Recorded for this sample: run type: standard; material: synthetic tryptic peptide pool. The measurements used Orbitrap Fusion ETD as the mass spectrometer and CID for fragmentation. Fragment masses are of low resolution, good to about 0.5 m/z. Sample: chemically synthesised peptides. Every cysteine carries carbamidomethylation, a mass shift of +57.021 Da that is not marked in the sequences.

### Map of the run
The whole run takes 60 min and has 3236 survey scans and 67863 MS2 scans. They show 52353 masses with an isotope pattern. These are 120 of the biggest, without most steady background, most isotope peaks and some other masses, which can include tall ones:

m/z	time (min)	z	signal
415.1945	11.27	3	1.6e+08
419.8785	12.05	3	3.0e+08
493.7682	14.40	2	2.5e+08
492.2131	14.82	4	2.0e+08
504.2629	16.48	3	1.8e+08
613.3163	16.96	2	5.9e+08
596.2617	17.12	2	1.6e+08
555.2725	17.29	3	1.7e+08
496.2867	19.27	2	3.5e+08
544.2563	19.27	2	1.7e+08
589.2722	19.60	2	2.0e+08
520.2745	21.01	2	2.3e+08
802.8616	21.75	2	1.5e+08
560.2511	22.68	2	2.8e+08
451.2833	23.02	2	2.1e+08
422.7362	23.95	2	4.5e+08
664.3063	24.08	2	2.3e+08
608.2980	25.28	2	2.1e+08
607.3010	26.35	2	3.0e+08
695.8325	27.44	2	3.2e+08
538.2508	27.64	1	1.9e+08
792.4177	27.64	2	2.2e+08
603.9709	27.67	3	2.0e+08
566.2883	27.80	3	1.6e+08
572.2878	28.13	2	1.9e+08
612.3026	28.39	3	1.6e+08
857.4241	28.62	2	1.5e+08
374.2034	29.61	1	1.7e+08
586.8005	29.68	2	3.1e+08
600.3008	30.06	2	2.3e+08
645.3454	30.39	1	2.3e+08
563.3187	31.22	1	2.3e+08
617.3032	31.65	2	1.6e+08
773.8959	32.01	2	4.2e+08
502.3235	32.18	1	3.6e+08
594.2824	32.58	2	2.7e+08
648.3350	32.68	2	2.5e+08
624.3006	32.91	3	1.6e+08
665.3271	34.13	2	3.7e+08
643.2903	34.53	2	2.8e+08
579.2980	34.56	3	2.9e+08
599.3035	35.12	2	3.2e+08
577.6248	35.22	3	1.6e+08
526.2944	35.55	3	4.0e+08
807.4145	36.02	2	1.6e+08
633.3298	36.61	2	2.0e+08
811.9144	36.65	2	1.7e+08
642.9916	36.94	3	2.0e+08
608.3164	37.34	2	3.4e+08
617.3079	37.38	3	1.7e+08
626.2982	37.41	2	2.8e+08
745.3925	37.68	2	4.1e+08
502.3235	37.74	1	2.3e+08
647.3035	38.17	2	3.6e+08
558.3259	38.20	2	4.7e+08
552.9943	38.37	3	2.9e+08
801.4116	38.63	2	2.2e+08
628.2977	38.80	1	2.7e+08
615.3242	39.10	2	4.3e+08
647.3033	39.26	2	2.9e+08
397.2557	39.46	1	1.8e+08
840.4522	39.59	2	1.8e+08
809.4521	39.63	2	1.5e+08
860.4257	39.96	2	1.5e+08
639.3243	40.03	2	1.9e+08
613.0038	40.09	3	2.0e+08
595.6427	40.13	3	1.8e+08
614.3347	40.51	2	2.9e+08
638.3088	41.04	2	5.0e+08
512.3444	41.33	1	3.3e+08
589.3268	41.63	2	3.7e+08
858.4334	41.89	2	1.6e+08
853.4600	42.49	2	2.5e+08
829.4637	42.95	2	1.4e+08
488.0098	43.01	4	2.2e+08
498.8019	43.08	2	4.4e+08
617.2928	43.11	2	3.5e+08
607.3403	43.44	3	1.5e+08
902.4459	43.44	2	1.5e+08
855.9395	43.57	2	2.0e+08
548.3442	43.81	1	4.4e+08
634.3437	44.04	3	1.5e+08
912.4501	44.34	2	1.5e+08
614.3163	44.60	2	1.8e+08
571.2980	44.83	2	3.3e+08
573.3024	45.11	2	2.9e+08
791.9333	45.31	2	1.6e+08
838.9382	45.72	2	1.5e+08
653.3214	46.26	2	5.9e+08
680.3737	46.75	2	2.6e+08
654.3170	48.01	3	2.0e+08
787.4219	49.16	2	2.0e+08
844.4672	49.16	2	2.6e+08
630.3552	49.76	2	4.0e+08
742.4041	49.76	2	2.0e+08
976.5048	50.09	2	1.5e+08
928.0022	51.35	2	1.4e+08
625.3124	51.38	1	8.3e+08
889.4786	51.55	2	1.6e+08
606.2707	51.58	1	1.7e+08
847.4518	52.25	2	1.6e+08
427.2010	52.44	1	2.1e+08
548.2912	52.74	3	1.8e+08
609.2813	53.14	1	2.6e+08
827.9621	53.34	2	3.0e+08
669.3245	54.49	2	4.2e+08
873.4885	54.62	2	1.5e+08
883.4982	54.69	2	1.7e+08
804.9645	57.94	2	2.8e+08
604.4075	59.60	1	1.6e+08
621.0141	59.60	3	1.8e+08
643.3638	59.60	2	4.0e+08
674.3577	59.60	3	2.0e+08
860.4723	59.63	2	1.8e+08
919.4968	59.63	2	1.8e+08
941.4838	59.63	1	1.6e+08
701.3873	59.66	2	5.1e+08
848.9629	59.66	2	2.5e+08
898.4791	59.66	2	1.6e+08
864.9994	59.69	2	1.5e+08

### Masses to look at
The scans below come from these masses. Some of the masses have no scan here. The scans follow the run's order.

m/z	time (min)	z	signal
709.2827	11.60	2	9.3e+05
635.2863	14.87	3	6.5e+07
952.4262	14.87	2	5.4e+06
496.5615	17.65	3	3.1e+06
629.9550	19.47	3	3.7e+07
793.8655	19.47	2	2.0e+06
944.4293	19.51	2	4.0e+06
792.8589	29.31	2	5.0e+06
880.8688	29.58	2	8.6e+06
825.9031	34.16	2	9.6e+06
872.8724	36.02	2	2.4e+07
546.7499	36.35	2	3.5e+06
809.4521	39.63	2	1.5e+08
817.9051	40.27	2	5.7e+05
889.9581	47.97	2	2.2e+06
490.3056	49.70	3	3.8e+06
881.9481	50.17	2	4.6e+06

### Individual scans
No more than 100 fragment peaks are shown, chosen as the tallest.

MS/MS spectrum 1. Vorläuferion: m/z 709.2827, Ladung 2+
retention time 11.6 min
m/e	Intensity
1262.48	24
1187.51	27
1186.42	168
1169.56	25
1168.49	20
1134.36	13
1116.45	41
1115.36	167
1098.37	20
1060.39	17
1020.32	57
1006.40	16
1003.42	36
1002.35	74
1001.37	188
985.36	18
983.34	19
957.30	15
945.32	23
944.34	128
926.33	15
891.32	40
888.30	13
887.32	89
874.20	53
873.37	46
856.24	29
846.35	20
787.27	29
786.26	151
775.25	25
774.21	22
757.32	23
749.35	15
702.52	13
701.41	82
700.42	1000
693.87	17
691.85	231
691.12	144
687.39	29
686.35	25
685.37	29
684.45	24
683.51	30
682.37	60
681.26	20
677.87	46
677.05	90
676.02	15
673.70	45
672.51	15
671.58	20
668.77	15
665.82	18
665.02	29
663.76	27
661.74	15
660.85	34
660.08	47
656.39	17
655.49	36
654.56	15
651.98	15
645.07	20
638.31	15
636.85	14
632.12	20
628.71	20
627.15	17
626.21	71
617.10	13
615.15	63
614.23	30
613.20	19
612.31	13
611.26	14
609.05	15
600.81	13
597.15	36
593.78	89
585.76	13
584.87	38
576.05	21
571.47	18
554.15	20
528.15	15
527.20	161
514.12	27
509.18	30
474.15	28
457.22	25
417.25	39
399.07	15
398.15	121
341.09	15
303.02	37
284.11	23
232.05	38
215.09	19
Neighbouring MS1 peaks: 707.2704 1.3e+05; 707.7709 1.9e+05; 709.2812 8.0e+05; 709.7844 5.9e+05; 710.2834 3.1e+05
Possible identities:
#1 ACANGGTCVEGGGAH [high, 99%]
Peak annotations: 284.11 (y3 +GAH), 398.15 (y5 +GG), 527.20 (y6 +E), 626.21 (y7 +V), 786.26 (y8 +C), 887.32 (y9 +T), 944.34 (y10 +G), 1001.37 (y11 +G), 1115.36 (y12 +N), 1186.42 (y13 +A), 593.78 (y13^2), 673.70 (y14^2 +C), 232.05 (b2 +AC), 303.02 (b3 +A), 417.25 (b4 +N), 474.15 (b5 +G), 632.12 (b7 +GT), 891.32 (b9 +CV), 1020.32 (b10 +E), 1262.48 (b14), 509.18 (y6-H2O), 1098.37 (y12-NH3), 1168.49 (y13-H2O), 457.22 (b5-NH3), 514.12 (b6-NH3), 614.23 (b7-H2O), 615.15 (b7-NH3), 774.21 (b8-H2O), 775.25 (b8-NH3), 873.37 (b9-H2O), 874.20 (b9-NH3), 700.42 (prec-H2O^2), 528.15 (y6 M+1), 627.15 (y7 M+1), 787.27 (y8 M+1), 888.30 (y9 M+1), 945.32 (y10 M+1), 1187.51 (y13 M+1)

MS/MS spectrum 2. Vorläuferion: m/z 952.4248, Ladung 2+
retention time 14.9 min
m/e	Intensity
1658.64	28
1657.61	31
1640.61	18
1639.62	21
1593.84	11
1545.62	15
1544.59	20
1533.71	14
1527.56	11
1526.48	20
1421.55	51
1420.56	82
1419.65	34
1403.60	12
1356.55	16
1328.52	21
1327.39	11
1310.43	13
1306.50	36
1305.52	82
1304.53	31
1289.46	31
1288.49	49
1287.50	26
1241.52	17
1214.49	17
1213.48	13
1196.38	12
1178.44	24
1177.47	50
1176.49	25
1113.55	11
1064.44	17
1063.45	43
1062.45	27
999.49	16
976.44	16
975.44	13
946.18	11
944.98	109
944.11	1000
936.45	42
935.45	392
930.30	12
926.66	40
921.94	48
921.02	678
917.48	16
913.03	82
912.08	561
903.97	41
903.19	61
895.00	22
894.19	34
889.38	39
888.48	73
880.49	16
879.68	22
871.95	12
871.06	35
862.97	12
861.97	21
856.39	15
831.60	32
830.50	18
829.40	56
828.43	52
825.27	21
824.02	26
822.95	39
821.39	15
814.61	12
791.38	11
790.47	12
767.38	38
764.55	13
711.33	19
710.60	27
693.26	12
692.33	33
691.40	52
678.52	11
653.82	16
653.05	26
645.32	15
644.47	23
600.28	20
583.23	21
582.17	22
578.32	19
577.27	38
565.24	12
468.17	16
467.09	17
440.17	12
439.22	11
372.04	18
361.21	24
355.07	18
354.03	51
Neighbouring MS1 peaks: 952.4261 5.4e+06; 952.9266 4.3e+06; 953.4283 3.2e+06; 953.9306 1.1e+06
Possible identities:
#1 ENQIDQNSM(+15.99)HNSEITK [high, 99%]
Peak annotations: 361.21 (y3 +ITK), 577.27 (y5 +SE), 691.40 (y6 +N), 828.43 (y7 +H), 1062.45 (y9 +SM(+15.99)), 1176.49 (y10 +N), 1304.53 (y11 +Q), 653.05 (y11^2), 1419.65 (y12 +D), 600.28 (b5), 1287.50 (y11-NH3), 354.03 (b3-H2O), 582.17 (b5-H2O), 825.27 (b7-NH3), 1526.48 (b13-NH3), 1639.62 (b14-NH3), 578.32 (y5 M+1), 1527.56 (b13-NH3 M+1), 1640.61 (b14-NH3 M+1)

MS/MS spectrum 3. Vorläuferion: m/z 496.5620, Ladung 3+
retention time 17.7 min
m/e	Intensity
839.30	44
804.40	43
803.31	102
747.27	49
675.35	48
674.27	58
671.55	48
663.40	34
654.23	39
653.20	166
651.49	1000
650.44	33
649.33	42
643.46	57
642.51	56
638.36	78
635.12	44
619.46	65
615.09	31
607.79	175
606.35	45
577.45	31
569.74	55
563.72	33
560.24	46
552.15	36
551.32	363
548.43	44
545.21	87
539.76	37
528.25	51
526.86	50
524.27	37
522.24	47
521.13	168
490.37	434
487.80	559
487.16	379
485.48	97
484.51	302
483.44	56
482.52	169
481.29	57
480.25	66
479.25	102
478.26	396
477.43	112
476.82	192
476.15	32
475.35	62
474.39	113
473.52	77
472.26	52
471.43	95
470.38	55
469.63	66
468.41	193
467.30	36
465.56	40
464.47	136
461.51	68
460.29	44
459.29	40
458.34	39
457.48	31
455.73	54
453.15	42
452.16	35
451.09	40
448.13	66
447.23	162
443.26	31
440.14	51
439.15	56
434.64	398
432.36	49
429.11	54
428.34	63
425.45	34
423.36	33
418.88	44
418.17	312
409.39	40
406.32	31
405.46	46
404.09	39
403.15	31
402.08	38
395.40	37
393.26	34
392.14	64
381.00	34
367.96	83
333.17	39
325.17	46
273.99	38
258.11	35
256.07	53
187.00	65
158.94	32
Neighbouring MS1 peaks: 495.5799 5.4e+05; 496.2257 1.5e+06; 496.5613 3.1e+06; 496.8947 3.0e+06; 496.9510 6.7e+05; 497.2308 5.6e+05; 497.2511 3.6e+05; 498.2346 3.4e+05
Possible identities:
#1 GESLHEWKECGR [high, 99%]
Peak annotations: 392.14 (y3 +CGR), 521.13 (y4 +E), 649.33 (y5 +K), 418.17 (y6^2 +W), 482.52 (y7^2 +E), 551.32 (y8^2 +H), 367.96 (y8^3), 607.79 (y9^2 +L), 651.49 (y10^2 +S), 434.64 (y10^3), 187.00 (b2 +GE), 524.27 (b5 +SLH), 653.20 (b6 +E), 839.30 (b7 +W), 484.51 (b8^2 +K), 522.24 (y4 M+1), 654.23 (b6 M+1)

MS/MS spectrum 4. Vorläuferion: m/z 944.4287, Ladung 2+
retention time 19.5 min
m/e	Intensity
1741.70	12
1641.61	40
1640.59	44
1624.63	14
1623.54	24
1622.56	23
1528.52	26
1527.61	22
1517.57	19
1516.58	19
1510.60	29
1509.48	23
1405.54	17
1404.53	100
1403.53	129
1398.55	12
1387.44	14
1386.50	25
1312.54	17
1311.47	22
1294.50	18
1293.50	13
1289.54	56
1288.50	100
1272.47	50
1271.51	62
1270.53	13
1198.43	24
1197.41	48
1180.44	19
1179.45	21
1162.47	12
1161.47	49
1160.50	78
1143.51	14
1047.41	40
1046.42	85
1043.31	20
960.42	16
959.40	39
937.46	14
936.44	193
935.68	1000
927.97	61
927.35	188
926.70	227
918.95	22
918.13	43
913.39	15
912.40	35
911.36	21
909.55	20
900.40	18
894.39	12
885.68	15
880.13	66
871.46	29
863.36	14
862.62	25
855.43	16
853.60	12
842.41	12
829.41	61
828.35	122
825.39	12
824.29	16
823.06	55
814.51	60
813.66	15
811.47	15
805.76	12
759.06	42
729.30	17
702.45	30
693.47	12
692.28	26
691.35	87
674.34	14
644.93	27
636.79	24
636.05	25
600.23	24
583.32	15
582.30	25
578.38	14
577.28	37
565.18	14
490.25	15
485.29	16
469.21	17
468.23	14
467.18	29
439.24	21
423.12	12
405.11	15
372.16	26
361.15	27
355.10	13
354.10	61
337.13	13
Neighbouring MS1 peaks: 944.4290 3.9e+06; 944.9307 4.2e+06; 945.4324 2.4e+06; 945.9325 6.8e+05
Compared with scan 2, the neutral mass is about 15.99 Da lighter. Recurring here: scan 2's b5, y3, y5, y6 and y7. Shifted by that mass, divided by the ion's charge: scan 2's y9 to 1046.42, y10 to 1160.50, y11 to 1288.50, y11^2 to 644.93, y12 to 1403.53.
Possible identities:
#1 ENQIDQNSMHNSEITK [high, 99%]
Peak annotations: 361.15 (y3 +ITK), 490.25 (y4 +E), 577.28 (y5 +S), 691.35 (y6 +N), 828.35 (y7 +H), 959.40 (y8 +M), 1046.42 (y9 +S), 1160.50 (y10 +N), 1288.50 (y11 +Q), 644.93 (y11^2), 1403.53 (y12 +D), 702.45 (y12^2), 823.06 (y14^2 +QI), 372.16 (b3 +ENQ), 600.23 (b5 +ID), 1197.41 (b10), 1311.47 (b11 +N), 1527.61 (b13 +SE), 1640.59 (b14 +I), 1271.51 (y11-NH3), 1386.50 (y12-NH3), 354.10 (b3-H2O), 467.18 (b4-H2O), 582.30 (b5-H2O), 911.36 (b8-H2O), 912.40 (b8-NH3), 1043.31 (b9-NH3), 1179.45 (b10-H2O), 1509.48 (b13-H2O), 1510.60 (b13-NH3), 1622.56 (b14-H2O), 935.68 (prec-H2O^2), 578.38 (y5 M+1), 692.28 (y6 M+1), 829.41 (y7 M+1), 913.39 (b8-NH3 M+1), 960.42 (y8 M+1), 1047.41 (y9 M+1), 1161.47 (y10 M+1), 1198.43 (b10 M+1), 1272.47 (y11-NH3 M+1), 1289.54 (y11 M+1), 1312.54 (b11 M+1), 1387.44 (y12-NH3 M+1), 1404.53 (y12 M+1), 1528.52 (b13 M+1), 1641.61 (b14 M+1)

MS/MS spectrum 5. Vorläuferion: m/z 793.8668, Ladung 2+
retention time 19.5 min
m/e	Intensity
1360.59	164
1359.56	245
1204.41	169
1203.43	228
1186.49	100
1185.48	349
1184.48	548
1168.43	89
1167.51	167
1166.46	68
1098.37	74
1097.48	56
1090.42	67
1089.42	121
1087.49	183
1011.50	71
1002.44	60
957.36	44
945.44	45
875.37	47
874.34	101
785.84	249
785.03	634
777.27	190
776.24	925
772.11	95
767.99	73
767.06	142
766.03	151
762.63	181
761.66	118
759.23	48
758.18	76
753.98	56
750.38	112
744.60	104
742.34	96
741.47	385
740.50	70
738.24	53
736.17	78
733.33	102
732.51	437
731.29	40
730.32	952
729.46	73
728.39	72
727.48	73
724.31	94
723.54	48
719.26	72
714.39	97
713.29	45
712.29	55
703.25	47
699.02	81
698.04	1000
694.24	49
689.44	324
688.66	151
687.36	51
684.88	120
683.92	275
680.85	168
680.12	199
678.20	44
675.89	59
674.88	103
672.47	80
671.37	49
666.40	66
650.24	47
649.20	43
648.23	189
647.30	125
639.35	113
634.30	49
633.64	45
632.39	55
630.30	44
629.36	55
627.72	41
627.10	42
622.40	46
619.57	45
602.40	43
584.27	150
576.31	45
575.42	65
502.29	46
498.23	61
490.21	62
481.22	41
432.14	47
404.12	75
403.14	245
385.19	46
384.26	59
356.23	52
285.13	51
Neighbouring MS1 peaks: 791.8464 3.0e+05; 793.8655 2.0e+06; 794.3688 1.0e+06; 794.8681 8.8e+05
Possible identities:
#1 VQGVNSQCHSSPISS [high, 99%]
Peak annotations: 403.14 (y4), 490.21 (y5 +S), 714.39 (y7 +HS), 874.34 (y8 +C), 1002.44 (y9 +Q), 1089.42 (y10 +S), 1203.43 (y11 +N), 1359.56 (y13 +GV), 744.60 (y14^2 +Q), 285.13 (b3 +VQG), 384.26 (b4 +V), 498.23 (b5 +N), 1097.48 (b10), 1184.48 (b11 +S), 698.04 (b13^2 +PI), 741.47 (b14^2 +S), 481.22 (b5-NH3), 1166.46 (b11-H2O), 1167.51 (b11-NH3), 356.23 (a4), 785.03 (prec-H2O^2), 404.12 (y4 M+1), 875.37 (y8 M+1), 1090.42 (y10 M+1), 1168.43 (b11-NH3 M+1), 1185.48 (b11 M+1), 1204.41 (y11 M+1), 1360.59 (y13 M+1)

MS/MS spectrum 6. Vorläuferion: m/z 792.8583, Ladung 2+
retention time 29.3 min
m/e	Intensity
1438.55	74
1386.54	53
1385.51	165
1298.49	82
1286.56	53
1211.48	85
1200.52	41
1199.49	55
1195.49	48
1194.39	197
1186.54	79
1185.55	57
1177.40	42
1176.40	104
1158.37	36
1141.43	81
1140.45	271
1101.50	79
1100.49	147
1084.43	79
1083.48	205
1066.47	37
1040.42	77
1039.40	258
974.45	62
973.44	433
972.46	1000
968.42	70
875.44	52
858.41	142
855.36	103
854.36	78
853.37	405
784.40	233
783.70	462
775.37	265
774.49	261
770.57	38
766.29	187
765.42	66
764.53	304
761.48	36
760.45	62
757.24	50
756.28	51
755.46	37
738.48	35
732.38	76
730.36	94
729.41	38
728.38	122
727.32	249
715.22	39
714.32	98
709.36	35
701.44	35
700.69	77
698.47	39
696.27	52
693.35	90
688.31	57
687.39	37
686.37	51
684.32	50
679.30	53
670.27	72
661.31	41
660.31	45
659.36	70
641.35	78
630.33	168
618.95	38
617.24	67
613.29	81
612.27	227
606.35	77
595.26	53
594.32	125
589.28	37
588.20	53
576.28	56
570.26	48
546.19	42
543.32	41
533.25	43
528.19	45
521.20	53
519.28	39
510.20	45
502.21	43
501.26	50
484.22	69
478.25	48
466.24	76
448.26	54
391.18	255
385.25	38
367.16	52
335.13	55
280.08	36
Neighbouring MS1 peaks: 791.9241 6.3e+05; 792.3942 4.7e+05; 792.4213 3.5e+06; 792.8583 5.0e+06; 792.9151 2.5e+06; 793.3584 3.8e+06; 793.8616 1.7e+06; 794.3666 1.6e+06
Possible identities:
#1 AQSSATWSCSQPFK [high, 99%]
Peak annotations: 391.18 (y3 +PFK), 519.28 (y4 +Q), 766.29 (y6 +CS), 853.37 (y7 +S), 1039.40 (y8 +W), 1140.45 (y9 +T), 1211.48 (y10 +A), 1298.49 (y11 +S), 1385.51 (y12 +S), 693.35 (y12^2), 546.19 (b6), 732.38 (b7 +W), 1066.47 (b10 +SCS), 1194.39 (b11 +Q), 1438.55 (b13 +PF), 501.26 (y4-H2O), 528.19 (b6-H2O), 714.32 (b7-H2O), 1176.40 (b11-H2O), 783.70 (prec-H2O^2), 854.36 (y7 M+1), 1040.42 (y8 M+1), 1141.43 (y9 M+1), 1195.49 (b11 M+1), 1386.54 (y12 M+1)

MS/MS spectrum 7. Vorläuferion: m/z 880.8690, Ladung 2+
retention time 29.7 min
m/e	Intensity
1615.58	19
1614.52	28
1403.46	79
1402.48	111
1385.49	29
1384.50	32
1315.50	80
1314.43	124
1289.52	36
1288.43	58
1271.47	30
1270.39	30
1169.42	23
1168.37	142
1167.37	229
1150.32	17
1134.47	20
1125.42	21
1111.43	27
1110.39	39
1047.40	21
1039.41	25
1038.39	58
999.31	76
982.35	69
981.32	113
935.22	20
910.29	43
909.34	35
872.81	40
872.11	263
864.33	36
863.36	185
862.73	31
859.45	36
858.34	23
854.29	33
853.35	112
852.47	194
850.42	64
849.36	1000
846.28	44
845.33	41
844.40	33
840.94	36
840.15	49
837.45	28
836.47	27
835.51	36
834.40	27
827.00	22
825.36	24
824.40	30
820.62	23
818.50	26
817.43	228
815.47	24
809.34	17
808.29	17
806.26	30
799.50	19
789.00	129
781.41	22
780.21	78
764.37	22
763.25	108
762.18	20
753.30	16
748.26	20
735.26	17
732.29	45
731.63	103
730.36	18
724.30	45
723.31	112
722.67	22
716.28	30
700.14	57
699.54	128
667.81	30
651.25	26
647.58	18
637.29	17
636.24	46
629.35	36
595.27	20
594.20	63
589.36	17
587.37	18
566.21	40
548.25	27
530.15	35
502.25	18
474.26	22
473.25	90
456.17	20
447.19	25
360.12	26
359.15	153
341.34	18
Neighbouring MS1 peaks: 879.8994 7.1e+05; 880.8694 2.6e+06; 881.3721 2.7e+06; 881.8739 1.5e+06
Possible identities:
#1 LADM(+15.99)FGEEESYNPDK [high, 99%]
Peak annotations: 359.15 (y3 +PDK), 473.25 (y4 +N), 636.24 (y5 +Y), 723.31 (y6 +S), 852.47 (y7 +E), 981.32 (y8 +E), 1110.39 (y9 +E), 1167.37 (y10 +G), 1314.43 (y11 +F), 731.63 (y12^2 +M(+15.99)), 789.00 (y13^2 +D), 824.40 (y14^2 +A), 447.19 (b4), 594.20 (b5 +F), 651.25 (b6 +G), 780.21 (b7 +E), 909.34 (b8 +E), 1038.39 (b9 +E), 1125.42 (b10 +S), 1288.43 (b11 +Y), 1402.48 (b12 +N), 1614.52 (b14 +PD), 456.17 (y4-NH3), 762.18 (b7-H2O), 763.25 (b7-NH3), 1270.39 (b11-H2O), 1384.50 (b12-H2O), 566.21 (a5), 872.11 (prec-H2O^2), 360.12 (y3 M+1), 474.26 (y4 M+1), 595.27 (b5 M+1), 637.29 (y5 M+1), 724.30 (y6 M+1), 764.37 (b7-NH3 M+1), 781.41 (b7 M+1), 853.35 (y7 M+1), 982.35 (y8 M+1), 1039.41 (b9 M+1), 1111.43 (y9 M+1), 1168.37 (y10 M+1), 1271.47 (b11-H2O M+1), 1289.52 (b11 M+1), 1315.50 (y11 M+1), 1403.46 (b12 M+1), 1615.58 (b14 M+1)

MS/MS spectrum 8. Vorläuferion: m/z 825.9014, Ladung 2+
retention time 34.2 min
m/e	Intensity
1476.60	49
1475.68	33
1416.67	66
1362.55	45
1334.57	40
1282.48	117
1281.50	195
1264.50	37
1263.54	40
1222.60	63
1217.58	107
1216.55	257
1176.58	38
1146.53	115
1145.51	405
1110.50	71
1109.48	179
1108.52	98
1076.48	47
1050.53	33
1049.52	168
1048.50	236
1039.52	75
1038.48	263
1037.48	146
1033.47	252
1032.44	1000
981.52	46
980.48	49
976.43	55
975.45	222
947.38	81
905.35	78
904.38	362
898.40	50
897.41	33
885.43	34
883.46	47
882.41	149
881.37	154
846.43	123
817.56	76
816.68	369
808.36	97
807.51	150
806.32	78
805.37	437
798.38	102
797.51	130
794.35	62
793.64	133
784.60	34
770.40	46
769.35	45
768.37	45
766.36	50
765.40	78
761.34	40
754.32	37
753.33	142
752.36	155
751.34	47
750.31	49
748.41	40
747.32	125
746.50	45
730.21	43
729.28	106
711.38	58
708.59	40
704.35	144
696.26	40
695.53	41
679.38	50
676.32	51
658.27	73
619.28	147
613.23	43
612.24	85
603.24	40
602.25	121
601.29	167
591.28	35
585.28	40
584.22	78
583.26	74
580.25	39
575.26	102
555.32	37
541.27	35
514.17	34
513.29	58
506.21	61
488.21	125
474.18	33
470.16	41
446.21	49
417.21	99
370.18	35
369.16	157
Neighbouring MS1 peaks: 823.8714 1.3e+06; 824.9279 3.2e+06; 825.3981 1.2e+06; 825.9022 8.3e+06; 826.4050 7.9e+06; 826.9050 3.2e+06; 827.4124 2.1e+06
Possible identities:
#1 SM(+15.99)SLALGAVTEEEAAR [high, 99%]
Peak annotations: 446.21 (y4), 575.26 (y5 +E), 704.35 (y6 +E), 805.37 (y7 +T), 904.38 (y8 +V), 975.45 (y9 +A), 1032.44 (y10 +G), 1145.51 (y11 +L), 1216.55 (y12 +A), 1416.67 (y14 +SL), 506.21 (b5), 619.28 (b6 +L), 676.32 (b7 +G), 747.32 (b8 +A), 846.43 (b9 +V), 947.38 (b10 +T), 1076.48 (b11 +E), 1334.57 (b13 +EE), 1476.60 (b15 +AA), 417.21 (b4-H2O), 488.21 (b5-H2O), 601.29 (b6-H2O), 658.27 (b7-H2O), 729.28 (b8-H2O), 591.28 (a6), 1048.50 (a11), 816.68 (prec-H2O^2), 730.21 (b8-H2O M+1), 748.41 (b8 M+1), 806.32 (y7 M+1), 905.35 (y8 M+1), 976.43 (y9 M+1), 1033.47 (y10 M+1), 1146.53 (y11 M+1), 1217.58 (y12 M+1)

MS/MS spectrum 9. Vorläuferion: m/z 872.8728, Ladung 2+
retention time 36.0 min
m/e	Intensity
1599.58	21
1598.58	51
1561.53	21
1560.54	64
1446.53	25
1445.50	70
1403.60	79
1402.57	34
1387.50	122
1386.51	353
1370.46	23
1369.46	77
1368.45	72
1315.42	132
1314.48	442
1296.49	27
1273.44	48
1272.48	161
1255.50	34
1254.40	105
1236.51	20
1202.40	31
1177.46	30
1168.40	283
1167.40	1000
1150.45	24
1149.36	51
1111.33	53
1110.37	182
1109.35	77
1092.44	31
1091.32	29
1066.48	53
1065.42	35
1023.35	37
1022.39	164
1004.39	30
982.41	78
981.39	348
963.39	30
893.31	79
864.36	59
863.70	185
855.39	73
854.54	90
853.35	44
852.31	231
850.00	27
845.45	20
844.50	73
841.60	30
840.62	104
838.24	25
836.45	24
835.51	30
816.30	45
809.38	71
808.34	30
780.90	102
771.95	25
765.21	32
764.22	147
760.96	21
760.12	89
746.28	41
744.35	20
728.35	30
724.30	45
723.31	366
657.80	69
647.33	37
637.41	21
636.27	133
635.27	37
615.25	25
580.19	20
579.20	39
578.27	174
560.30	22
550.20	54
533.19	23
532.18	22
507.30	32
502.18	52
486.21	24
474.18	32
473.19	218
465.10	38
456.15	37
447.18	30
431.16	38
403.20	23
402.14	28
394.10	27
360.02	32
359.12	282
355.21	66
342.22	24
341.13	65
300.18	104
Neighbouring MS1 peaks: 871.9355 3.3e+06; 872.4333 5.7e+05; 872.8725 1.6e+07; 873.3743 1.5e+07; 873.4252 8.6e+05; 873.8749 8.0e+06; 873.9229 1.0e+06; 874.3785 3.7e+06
Against scan 7, the neutral mass is about 15.99 Da lighter. Recurring here: that scan's y4, y5, y6, y7, y8, y9, y10 and y11. Shifted by that mass: scan 7's b4 to 431.16, b5 to 578.27, b6 to 635.27, b7 to 764.22, b8 to 893.31.
Possible identities:
#1 LADMFGEEESYNPDK [high, 99%]
Peak annotations: 359.12 (y3 +PDK), 473.19 (y4 +N), 636.27 (y5 +Y), 723.31 (y6 +S), 852.31 (y7 +E), 981.39 (y8 +E), 1110.37 (y9 +E), 1167.40 (y10 +G), 1314.48 (y11 +F), 1445.50 (y12 +M), 1560.54 (y13 +D), 780.90 (y13^2), 816.30 (y14^2 +A), 300.18 (b3 +LAD), 431.16 (b4 +M), 578.27 (b5 +F), 635.27 (b6 +G), 764.22 (b7 +E), 893.31 (b8 +E), 1022.39 (b9 +E), 1109.35 (b10 +S), 1272.48 (b11 +Y), 1386.51 (b12 +N), 1598.58 (b14 +PD), 341.13 (y3-H2O), 456.15 (y4-NH3), 963.39 (y8-H2O), 1092.44 (y9-H2O), 1149.36 (y10-H2O), 1296.49 (y11-H2O), 560.30 (b5-H2O), 746.28 (b7-H2O), 1004.39 (b9-H2O), 1091.32 (b10-H2O), 1254.40 (b11-H2O), 1368.45 (b12-H2O), 1369.46 (b12-NH3), 550.20 (a5), 863.70 (prec-H2O^2), 360.02 (y3 M+1), 474.18 (y4 M+1), 579.20 (b5 M+1), 637.41 (y5 M+1), 724.30 (y6 M+1), 765.21 (b7 M+1), 853.35 (y7 M+1), 982.41 (y8 M+1), 1023.35 (b9 M+1), 1111.33 (y9 M+1), 1168.40 (y10 M+1), 1255.50 (b11-H2O M+1), 1273.44 (b11 M+1), 1315.42 (y11 M+1), 1370.46 (b12-NH3 M+1), 1387.50 (b12 M+1), 1446.53 (y12 M+1), 1561.53 (y13 M+1), 1599.58 (b14 M+1)

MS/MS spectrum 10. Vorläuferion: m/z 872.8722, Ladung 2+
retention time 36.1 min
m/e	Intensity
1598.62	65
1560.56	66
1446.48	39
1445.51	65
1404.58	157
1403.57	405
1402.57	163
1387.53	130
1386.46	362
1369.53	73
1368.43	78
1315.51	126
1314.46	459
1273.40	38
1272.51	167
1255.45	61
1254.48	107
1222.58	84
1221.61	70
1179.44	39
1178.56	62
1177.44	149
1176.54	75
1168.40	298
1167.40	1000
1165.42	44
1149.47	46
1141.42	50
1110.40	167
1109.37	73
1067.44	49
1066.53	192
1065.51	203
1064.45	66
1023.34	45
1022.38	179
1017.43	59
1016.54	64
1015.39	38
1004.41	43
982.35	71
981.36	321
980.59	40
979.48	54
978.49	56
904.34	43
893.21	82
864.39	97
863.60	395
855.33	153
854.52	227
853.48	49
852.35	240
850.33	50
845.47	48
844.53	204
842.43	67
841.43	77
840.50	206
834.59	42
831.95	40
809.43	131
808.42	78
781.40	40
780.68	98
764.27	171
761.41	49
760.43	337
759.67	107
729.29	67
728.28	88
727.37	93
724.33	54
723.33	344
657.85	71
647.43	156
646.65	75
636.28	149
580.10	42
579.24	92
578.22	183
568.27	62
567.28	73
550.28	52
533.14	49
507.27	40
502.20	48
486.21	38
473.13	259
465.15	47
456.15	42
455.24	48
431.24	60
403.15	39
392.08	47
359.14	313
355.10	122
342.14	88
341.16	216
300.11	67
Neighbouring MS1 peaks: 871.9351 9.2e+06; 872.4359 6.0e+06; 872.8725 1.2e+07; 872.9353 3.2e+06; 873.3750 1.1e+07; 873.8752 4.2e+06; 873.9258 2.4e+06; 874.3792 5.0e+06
Same precursor as scan 9 and at about the same time. Recurring here: scan 9's y7, y8, y9, y10, y11, y12, y13 and y13^2.
Possible identities:
#1 LADMFGEEESYNPDK [high, 99%]
Peak annotations: 359.14 (y3 +PDK), 473.13 (y4 +N), 636.28 (y5 +Y), 723.33 (y6 +S), 852.35 (y7 +E), 981.36 (y8 +E), 1110.40 (y9 +E), 1167.40 (y10 +G), 1314.46 (y11 +F), 657.85 (y11^2), 1445.51 (y12 +M), 1560.56 (y13 +D), 780.68 (y13^2), 300.11 (b3 +LAD), 431.24 (b4 +M), 578.22 (b5 +F), 764.27 (b7 +GE), 893.21 (b8 +E), 1022.38 (b9 +E), 1109.37 (b10 +S), 1272.51 (b11 +Y), 1386.46 (b12 +N), 1598.62 (b14 +PD), 341.16 (y3-H2O), 455.24 (y4-H2O), 1149.47 (y10-H2O), 1004.41 (b9-H2O), 1254.48 (b11-H2O), 1368.43 (b12-H2O), 403.15 (a4), 550.28 (a5), 863.60 (prec-H2O^2), 579.24 (b5 M+1), 724.33 (y6 M+1), 853.48 (y7 M+1), 982.35 (y8 M+1), 1023.34 (b9 M+1), 1168.40 (y10 M+1), 1255.45 (b11-H2O M+1), 1273.40 (b11 M+1), 1315.51 (y11 M+1), 1387.53 (b12 M+1), 1446.48 (y12 M+1)

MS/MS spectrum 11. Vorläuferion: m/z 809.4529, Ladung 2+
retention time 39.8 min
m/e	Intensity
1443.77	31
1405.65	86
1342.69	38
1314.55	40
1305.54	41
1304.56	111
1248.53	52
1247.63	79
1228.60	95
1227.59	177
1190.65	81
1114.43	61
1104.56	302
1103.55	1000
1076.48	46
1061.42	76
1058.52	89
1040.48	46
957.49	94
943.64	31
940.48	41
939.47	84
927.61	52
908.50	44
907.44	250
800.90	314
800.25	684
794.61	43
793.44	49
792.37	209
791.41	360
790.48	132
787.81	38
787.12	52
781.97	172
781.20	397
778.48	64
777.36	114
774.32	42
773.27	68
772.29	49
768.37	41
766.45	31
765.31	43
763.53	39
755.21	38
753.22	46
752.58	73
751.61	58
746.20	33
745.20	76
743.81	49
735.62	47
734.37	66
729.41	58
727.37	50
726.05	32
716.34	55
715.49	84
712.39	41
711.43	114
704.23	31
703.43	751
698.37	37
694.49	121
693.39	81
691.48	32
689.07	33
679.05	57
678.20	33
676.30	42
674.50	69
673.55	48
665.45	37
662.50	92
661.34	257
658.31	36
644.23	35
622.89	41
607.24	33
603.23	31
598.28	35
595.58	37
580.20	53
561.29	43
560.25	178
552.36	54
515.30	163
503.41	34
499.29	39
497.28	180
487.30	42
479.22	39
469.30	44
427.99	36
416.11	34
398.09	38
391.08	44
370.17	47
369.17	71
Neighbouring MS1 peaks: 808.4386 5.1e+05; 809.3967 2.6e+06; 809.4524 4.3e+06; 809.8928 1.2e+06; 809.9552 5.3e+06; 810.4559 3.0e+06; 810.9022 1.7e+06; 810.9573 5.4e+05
Possible identities:
#1 LVTGGSPVVFTGNLTR [high, 99%]
Peak annotations: 560.25 (y5), 661.34 (y6 +T), 907.44 (y8 +VF), 1103.55 (y10 +PV), 1190.65 (y11 +S), 1247.63 (y12 +G), 1304.56 (y13 +G), 1405.65 (y14 +T), 703.43 (y14^2), 515.30 (b6), 711.43 (b8 +PV), 957.49 (b10 +VF), 1058.52 (b11 +T), 1342.69 (b14 +GNL), 1443.77 (b15 +T), 791.41 (y7-NH3), 694.49 (y14-H2O^2), 497.28 (b6-H2O), 693.39 (b8-H2O), 939.47 (b10-H2O), 1040.48 (b11-H2O), 487.30 (a6), 800.25 (prec-H2O^2), 561.29 (y5 M+1), 662.50 (y6 M+1), 712.39 (b8 M+1), 908.50 (y8 M+1), 940.48 (b10-H2O M+1), 1104.56 (y10 M+1), 1248.53 (y12 M+1), 1305.54 (y13 M+1)

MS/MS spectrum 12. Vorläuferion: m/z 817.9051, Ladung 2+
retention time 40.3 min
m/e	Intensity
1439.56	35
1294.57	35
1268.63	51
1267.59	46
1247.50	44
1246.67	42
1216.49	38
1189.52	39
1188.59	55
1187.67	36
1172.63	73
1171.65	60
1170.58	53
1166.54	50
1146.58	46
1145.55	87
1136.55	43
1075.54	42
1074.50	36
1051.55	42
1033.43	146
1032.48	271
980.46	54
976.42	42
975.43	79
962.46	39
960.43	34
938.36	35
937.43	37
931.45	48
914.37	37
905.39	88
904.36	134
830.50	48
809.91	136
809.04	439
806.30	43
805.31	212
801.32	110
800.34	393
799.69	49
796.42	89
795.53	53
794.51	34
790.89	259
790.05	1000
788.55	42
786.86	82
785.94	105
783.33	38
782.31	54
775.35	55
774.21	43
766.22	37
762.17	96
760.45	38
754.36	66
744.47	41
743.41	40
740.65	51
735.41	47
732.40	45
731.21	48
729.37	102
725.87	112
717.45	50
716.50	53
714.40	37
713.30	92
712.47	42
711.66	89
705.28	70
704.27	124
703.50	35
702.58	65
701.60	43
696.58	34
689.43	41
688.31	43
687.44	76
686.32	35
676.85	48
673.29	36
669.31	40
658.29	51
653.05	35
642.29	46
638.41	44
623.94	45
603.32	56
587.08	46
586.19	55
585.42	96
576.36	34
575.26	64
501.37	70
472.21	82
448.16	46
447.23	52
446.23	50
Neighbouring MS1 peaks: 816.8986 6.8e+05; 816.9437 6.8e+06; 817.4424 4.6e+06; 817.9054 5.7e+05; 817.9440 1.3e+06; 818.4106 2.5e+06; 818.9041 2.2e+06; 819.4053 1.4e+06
Compared with scan 8, this peptide measures about 15.99 Da lighter. The peaks in common include scan 8's y4, y6, y7, y8, y9, y10, y11 and y12. Moved by the same mass: scan 8's b6 to 603.32, b9 to 830.50, b10 to 931.45.
Possible identities:
#1 SMSLALGAVTEEEAAR [high, 99%]
Peak annotations: 446.23 (y4), 704.27 (y6 +EE), 805.31 (y7 +T), 904.36 (y8 +V), 975.43 (y9 +A), 1032.48 (y10 +G), 1145.55 (y11 +L), 1216.49 (y12 +A), 603.32 (b6), 830.50 (b9 +GAV), 931.45 (b10 +T), 472.21 (b5-H2O), 642.29 (b7-H2O), 713.30 (b8-H2O), 809.04 (prec-H2O^2), 705.28 (y6 M+1), 714.40 (b8-H2O M+1), 806.30 (y7 M+1), 905.39 (y8 M+1), 976.42 (y9 M+1), 1033.43 (y10 M+1), 1146.58 (y11 M+1)

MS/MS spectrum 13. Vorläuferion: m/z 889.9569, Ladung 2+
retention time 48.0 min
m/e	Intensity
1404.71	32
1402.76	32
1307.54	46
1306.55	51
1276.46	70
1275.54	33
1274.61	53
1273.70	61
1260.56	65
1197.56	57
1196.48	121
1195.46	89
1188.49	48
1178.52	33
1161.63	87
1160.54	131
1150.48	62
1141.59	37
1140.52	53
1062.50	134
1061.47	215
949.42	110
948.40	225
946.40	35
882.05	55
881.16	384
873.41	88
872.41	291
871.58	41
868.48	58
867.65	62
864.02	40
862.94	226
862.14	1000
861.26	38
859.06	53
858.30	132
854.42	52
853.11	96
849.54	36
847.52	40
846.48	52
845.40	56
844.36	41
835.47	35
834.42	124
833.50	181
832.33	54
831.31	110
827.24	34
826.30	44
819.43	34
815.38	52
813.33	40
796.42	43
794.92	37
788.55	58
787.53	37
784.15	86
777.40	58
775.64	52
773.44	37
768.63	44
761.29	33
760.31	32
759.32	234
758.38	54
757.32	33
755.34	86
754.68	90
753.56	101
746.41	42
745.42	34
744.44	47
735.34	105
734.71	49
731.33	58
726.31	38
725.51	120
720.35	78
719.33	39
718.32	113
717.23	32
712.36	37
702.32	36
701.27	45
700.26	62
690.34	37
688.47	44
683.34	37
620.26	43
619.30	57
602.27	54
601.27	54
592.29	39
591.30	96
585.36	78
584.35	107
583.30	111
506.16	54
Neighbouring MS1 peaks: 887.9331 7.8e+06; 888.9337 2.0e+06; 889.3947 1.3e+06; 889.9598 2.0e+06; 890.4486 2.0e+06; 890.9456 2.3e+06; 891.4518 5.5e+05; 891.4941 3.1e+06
Possible identities:
#1 QM(+15.99)ELTVIDLESEISR [fairly high, 90%]
Peak annotations: 591.30 (y5), 720.35 (y6 +E), 833.50 (y7 +L), 948.40 (y8 +D), 1061.47 (y9 +I), 1160.54 (y10 +V), 619.30 (b5), 718.32 (b6 +V), 831.31 (b7 +I), 946.40 (b8 +D), 1188.49 (b10 +LE), 1404.71 (b12 +SE), 815.38 (y7-H2O), 601.27 (b5-H2O), 602.27 (b5-NH3), 700.26 (b6-H2O), 813.33 (b7-H2O), 690.34 (a6), 881.16 (prec-H2O^2), 592.29 (y5 M+1), 719.33 (b6 M+1), 832.33 (b7 M+1), 834.42 (y7 M+1), 949.42 (y8 M+1), 1062.50 (y9 M+1), 1161.63 (y10 M+1)

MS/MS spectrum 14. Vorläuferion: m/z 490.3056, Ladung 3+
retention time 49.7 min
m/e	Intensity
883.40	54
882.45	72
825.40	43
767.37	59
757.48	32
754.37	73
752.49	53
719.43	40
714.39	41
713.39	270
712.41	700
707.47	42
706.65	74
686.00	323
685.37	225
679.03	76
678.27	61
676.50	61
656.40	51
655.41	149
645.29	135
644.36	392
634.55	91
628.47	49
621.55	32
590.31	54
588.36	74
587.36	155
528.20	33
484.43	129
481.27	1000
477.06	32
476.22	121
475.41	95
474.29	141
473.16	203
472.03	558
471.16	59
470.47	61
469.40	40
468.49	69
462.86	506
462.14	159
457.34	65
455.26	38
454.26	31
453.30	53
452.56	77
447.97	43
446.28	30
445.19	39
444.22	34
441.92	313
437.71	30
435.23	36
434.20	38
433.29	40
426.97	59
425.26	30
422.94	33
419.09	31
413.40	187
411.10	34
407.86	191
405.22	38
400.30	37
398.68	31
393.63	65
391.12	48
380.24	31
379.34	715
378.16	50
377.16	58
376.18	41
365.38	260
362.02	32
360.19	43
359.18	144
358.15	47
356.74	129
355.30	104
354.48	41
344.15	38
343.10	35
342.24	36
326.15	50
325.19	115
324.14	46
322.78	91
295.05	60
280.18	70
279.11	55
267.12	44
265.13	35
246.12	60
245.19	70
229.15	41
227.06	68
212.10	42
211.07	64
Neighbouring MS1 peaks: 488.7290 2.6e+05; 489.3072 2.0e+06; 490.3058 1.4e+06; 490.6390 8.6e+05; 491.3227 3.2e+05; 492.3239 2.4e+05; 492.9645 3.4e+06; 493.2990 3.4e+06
Possible identities: unidentified

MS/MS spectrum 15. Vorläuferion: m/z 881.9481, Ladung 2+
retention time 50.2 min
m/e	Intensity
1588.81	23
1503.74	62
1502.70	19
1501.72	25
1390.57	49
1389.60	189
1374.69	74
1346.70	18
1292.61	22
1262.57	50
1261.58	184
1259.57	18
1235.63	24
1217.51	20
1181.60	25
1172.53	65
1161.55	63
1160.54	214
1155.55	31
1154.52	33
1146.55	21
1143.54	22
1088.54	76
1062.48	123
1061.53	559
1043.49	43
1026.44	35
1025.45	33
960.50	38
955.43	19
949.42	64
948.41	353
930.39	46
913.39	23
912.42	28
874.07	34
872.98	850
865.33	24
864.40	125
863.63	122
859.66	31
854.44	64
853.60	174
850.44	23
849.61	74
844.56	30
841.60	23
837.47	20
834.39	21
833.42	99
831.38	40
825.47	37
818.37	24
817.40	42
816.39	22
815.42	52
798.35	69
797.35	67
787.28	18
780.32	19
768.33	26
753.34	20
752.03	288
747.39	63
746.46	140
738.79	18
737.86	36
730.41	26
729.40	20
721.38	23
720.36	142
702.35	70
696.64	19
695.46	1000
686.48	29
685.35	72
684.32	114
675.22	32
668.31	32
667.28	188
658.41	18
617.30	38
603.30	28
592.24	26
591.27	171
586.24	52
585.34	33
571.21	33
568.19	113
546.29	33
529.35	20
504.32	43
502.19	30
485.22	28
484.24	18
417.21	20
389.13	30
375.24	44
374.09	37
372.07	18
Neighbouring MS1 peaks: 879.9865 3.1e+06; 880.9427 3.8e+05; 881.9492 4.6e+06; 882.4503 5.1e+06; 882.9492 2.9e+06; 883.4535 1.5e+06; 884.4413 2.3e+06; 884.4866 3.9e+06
Relative to scan 13, this peptide measures about 16.02 Da lighter. Recurring here: that scan's y5, y6, y7, y8, y9 and y10. Shifted by that mass: that scan's b5 to 603.30, b10 to 1172.53.
Possible identities:
#1 QMELTVIDLESEISR [high, 99%]
Peak annotations: 375.24 (y3 +ISR), 504.32 (y4 +E), 591.27 (y5 +S), 720.36 (y6 +E), 833.42 (y7 +L), 417.21 (y7^2), 948.41 (y8 +D), 1061.53 (y9 +I), 1160.54 (y10 +V), 1261.58 (y11 +T), 1374.69 (y12 +L), 1503.74 (y13 +E), 389.13 (b3 +QME), 502.19 (b4 +L), 603.30 (b5 +T), 1172.53 (b10), 1259.57 (b11 +S), 1501.72 (b13 +EI), 1588.81 (b14 +S), 1143.54 (y10-NH3), 372.07 (b3-NH3), 485.22 (b4-NH3), 585.34 (b5-H2O), 586.24 (b5-NH3), 684.32 (b6-H2O), 797.35 (b7-H2O), 798.35 (b7-NH3), 912.42 (b8-H2O), 1025.45 (b9-H2O), 1026.44 (b9-NH3), 1154.52 (b10-H2O), 872.98 (prec-H2O^2), 592.24 (y5 M+1), 721.38 (y6 M+1), 834.39 (y7 M+1), 949.42 (y8 M+1), 1062.48 (y9 M+1), 1161.55 (y10 M+1), 1262.57 (y11 M+1), 1502.70 (b13 M+1)

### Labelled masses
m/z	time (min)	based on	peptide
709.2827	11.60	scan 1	ACANGGTCVEGGGAH
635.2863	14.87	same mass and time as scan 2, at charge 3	ENQIDQNSM(+15.99)HNSEITK
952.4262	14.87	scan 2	ENQIDQNSM(+15.99)HNSEITK
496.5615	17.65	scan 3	GESLHEWKECGR
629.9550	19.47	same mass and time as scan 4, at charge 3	ENQIDQNSMHNSEITK
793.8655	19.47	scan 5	VQGVNSQCHSSPISS
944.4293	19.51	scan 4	ENQIDQNSMHNSEITK
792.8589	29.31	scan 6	AQSSATWSCSQPFK
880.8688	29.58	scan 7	LADM(+15.99)FGEEESYNPDK
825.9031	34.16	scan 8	SM(+15.99)SLALGAVTEEEAAR
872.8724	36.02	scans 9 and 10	LADMFGEEESYNPDK
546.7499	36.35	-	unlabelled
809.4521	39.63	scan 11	LVTGGSPVVFTGNLTR
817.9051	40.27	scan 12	SMSLALGAVTEEEAAR
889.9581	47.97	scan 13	QM(+15.99)ELTVIDLESEISR
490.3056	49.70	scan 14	unlabelled
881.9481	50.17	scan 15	QMELTVIDLESEISR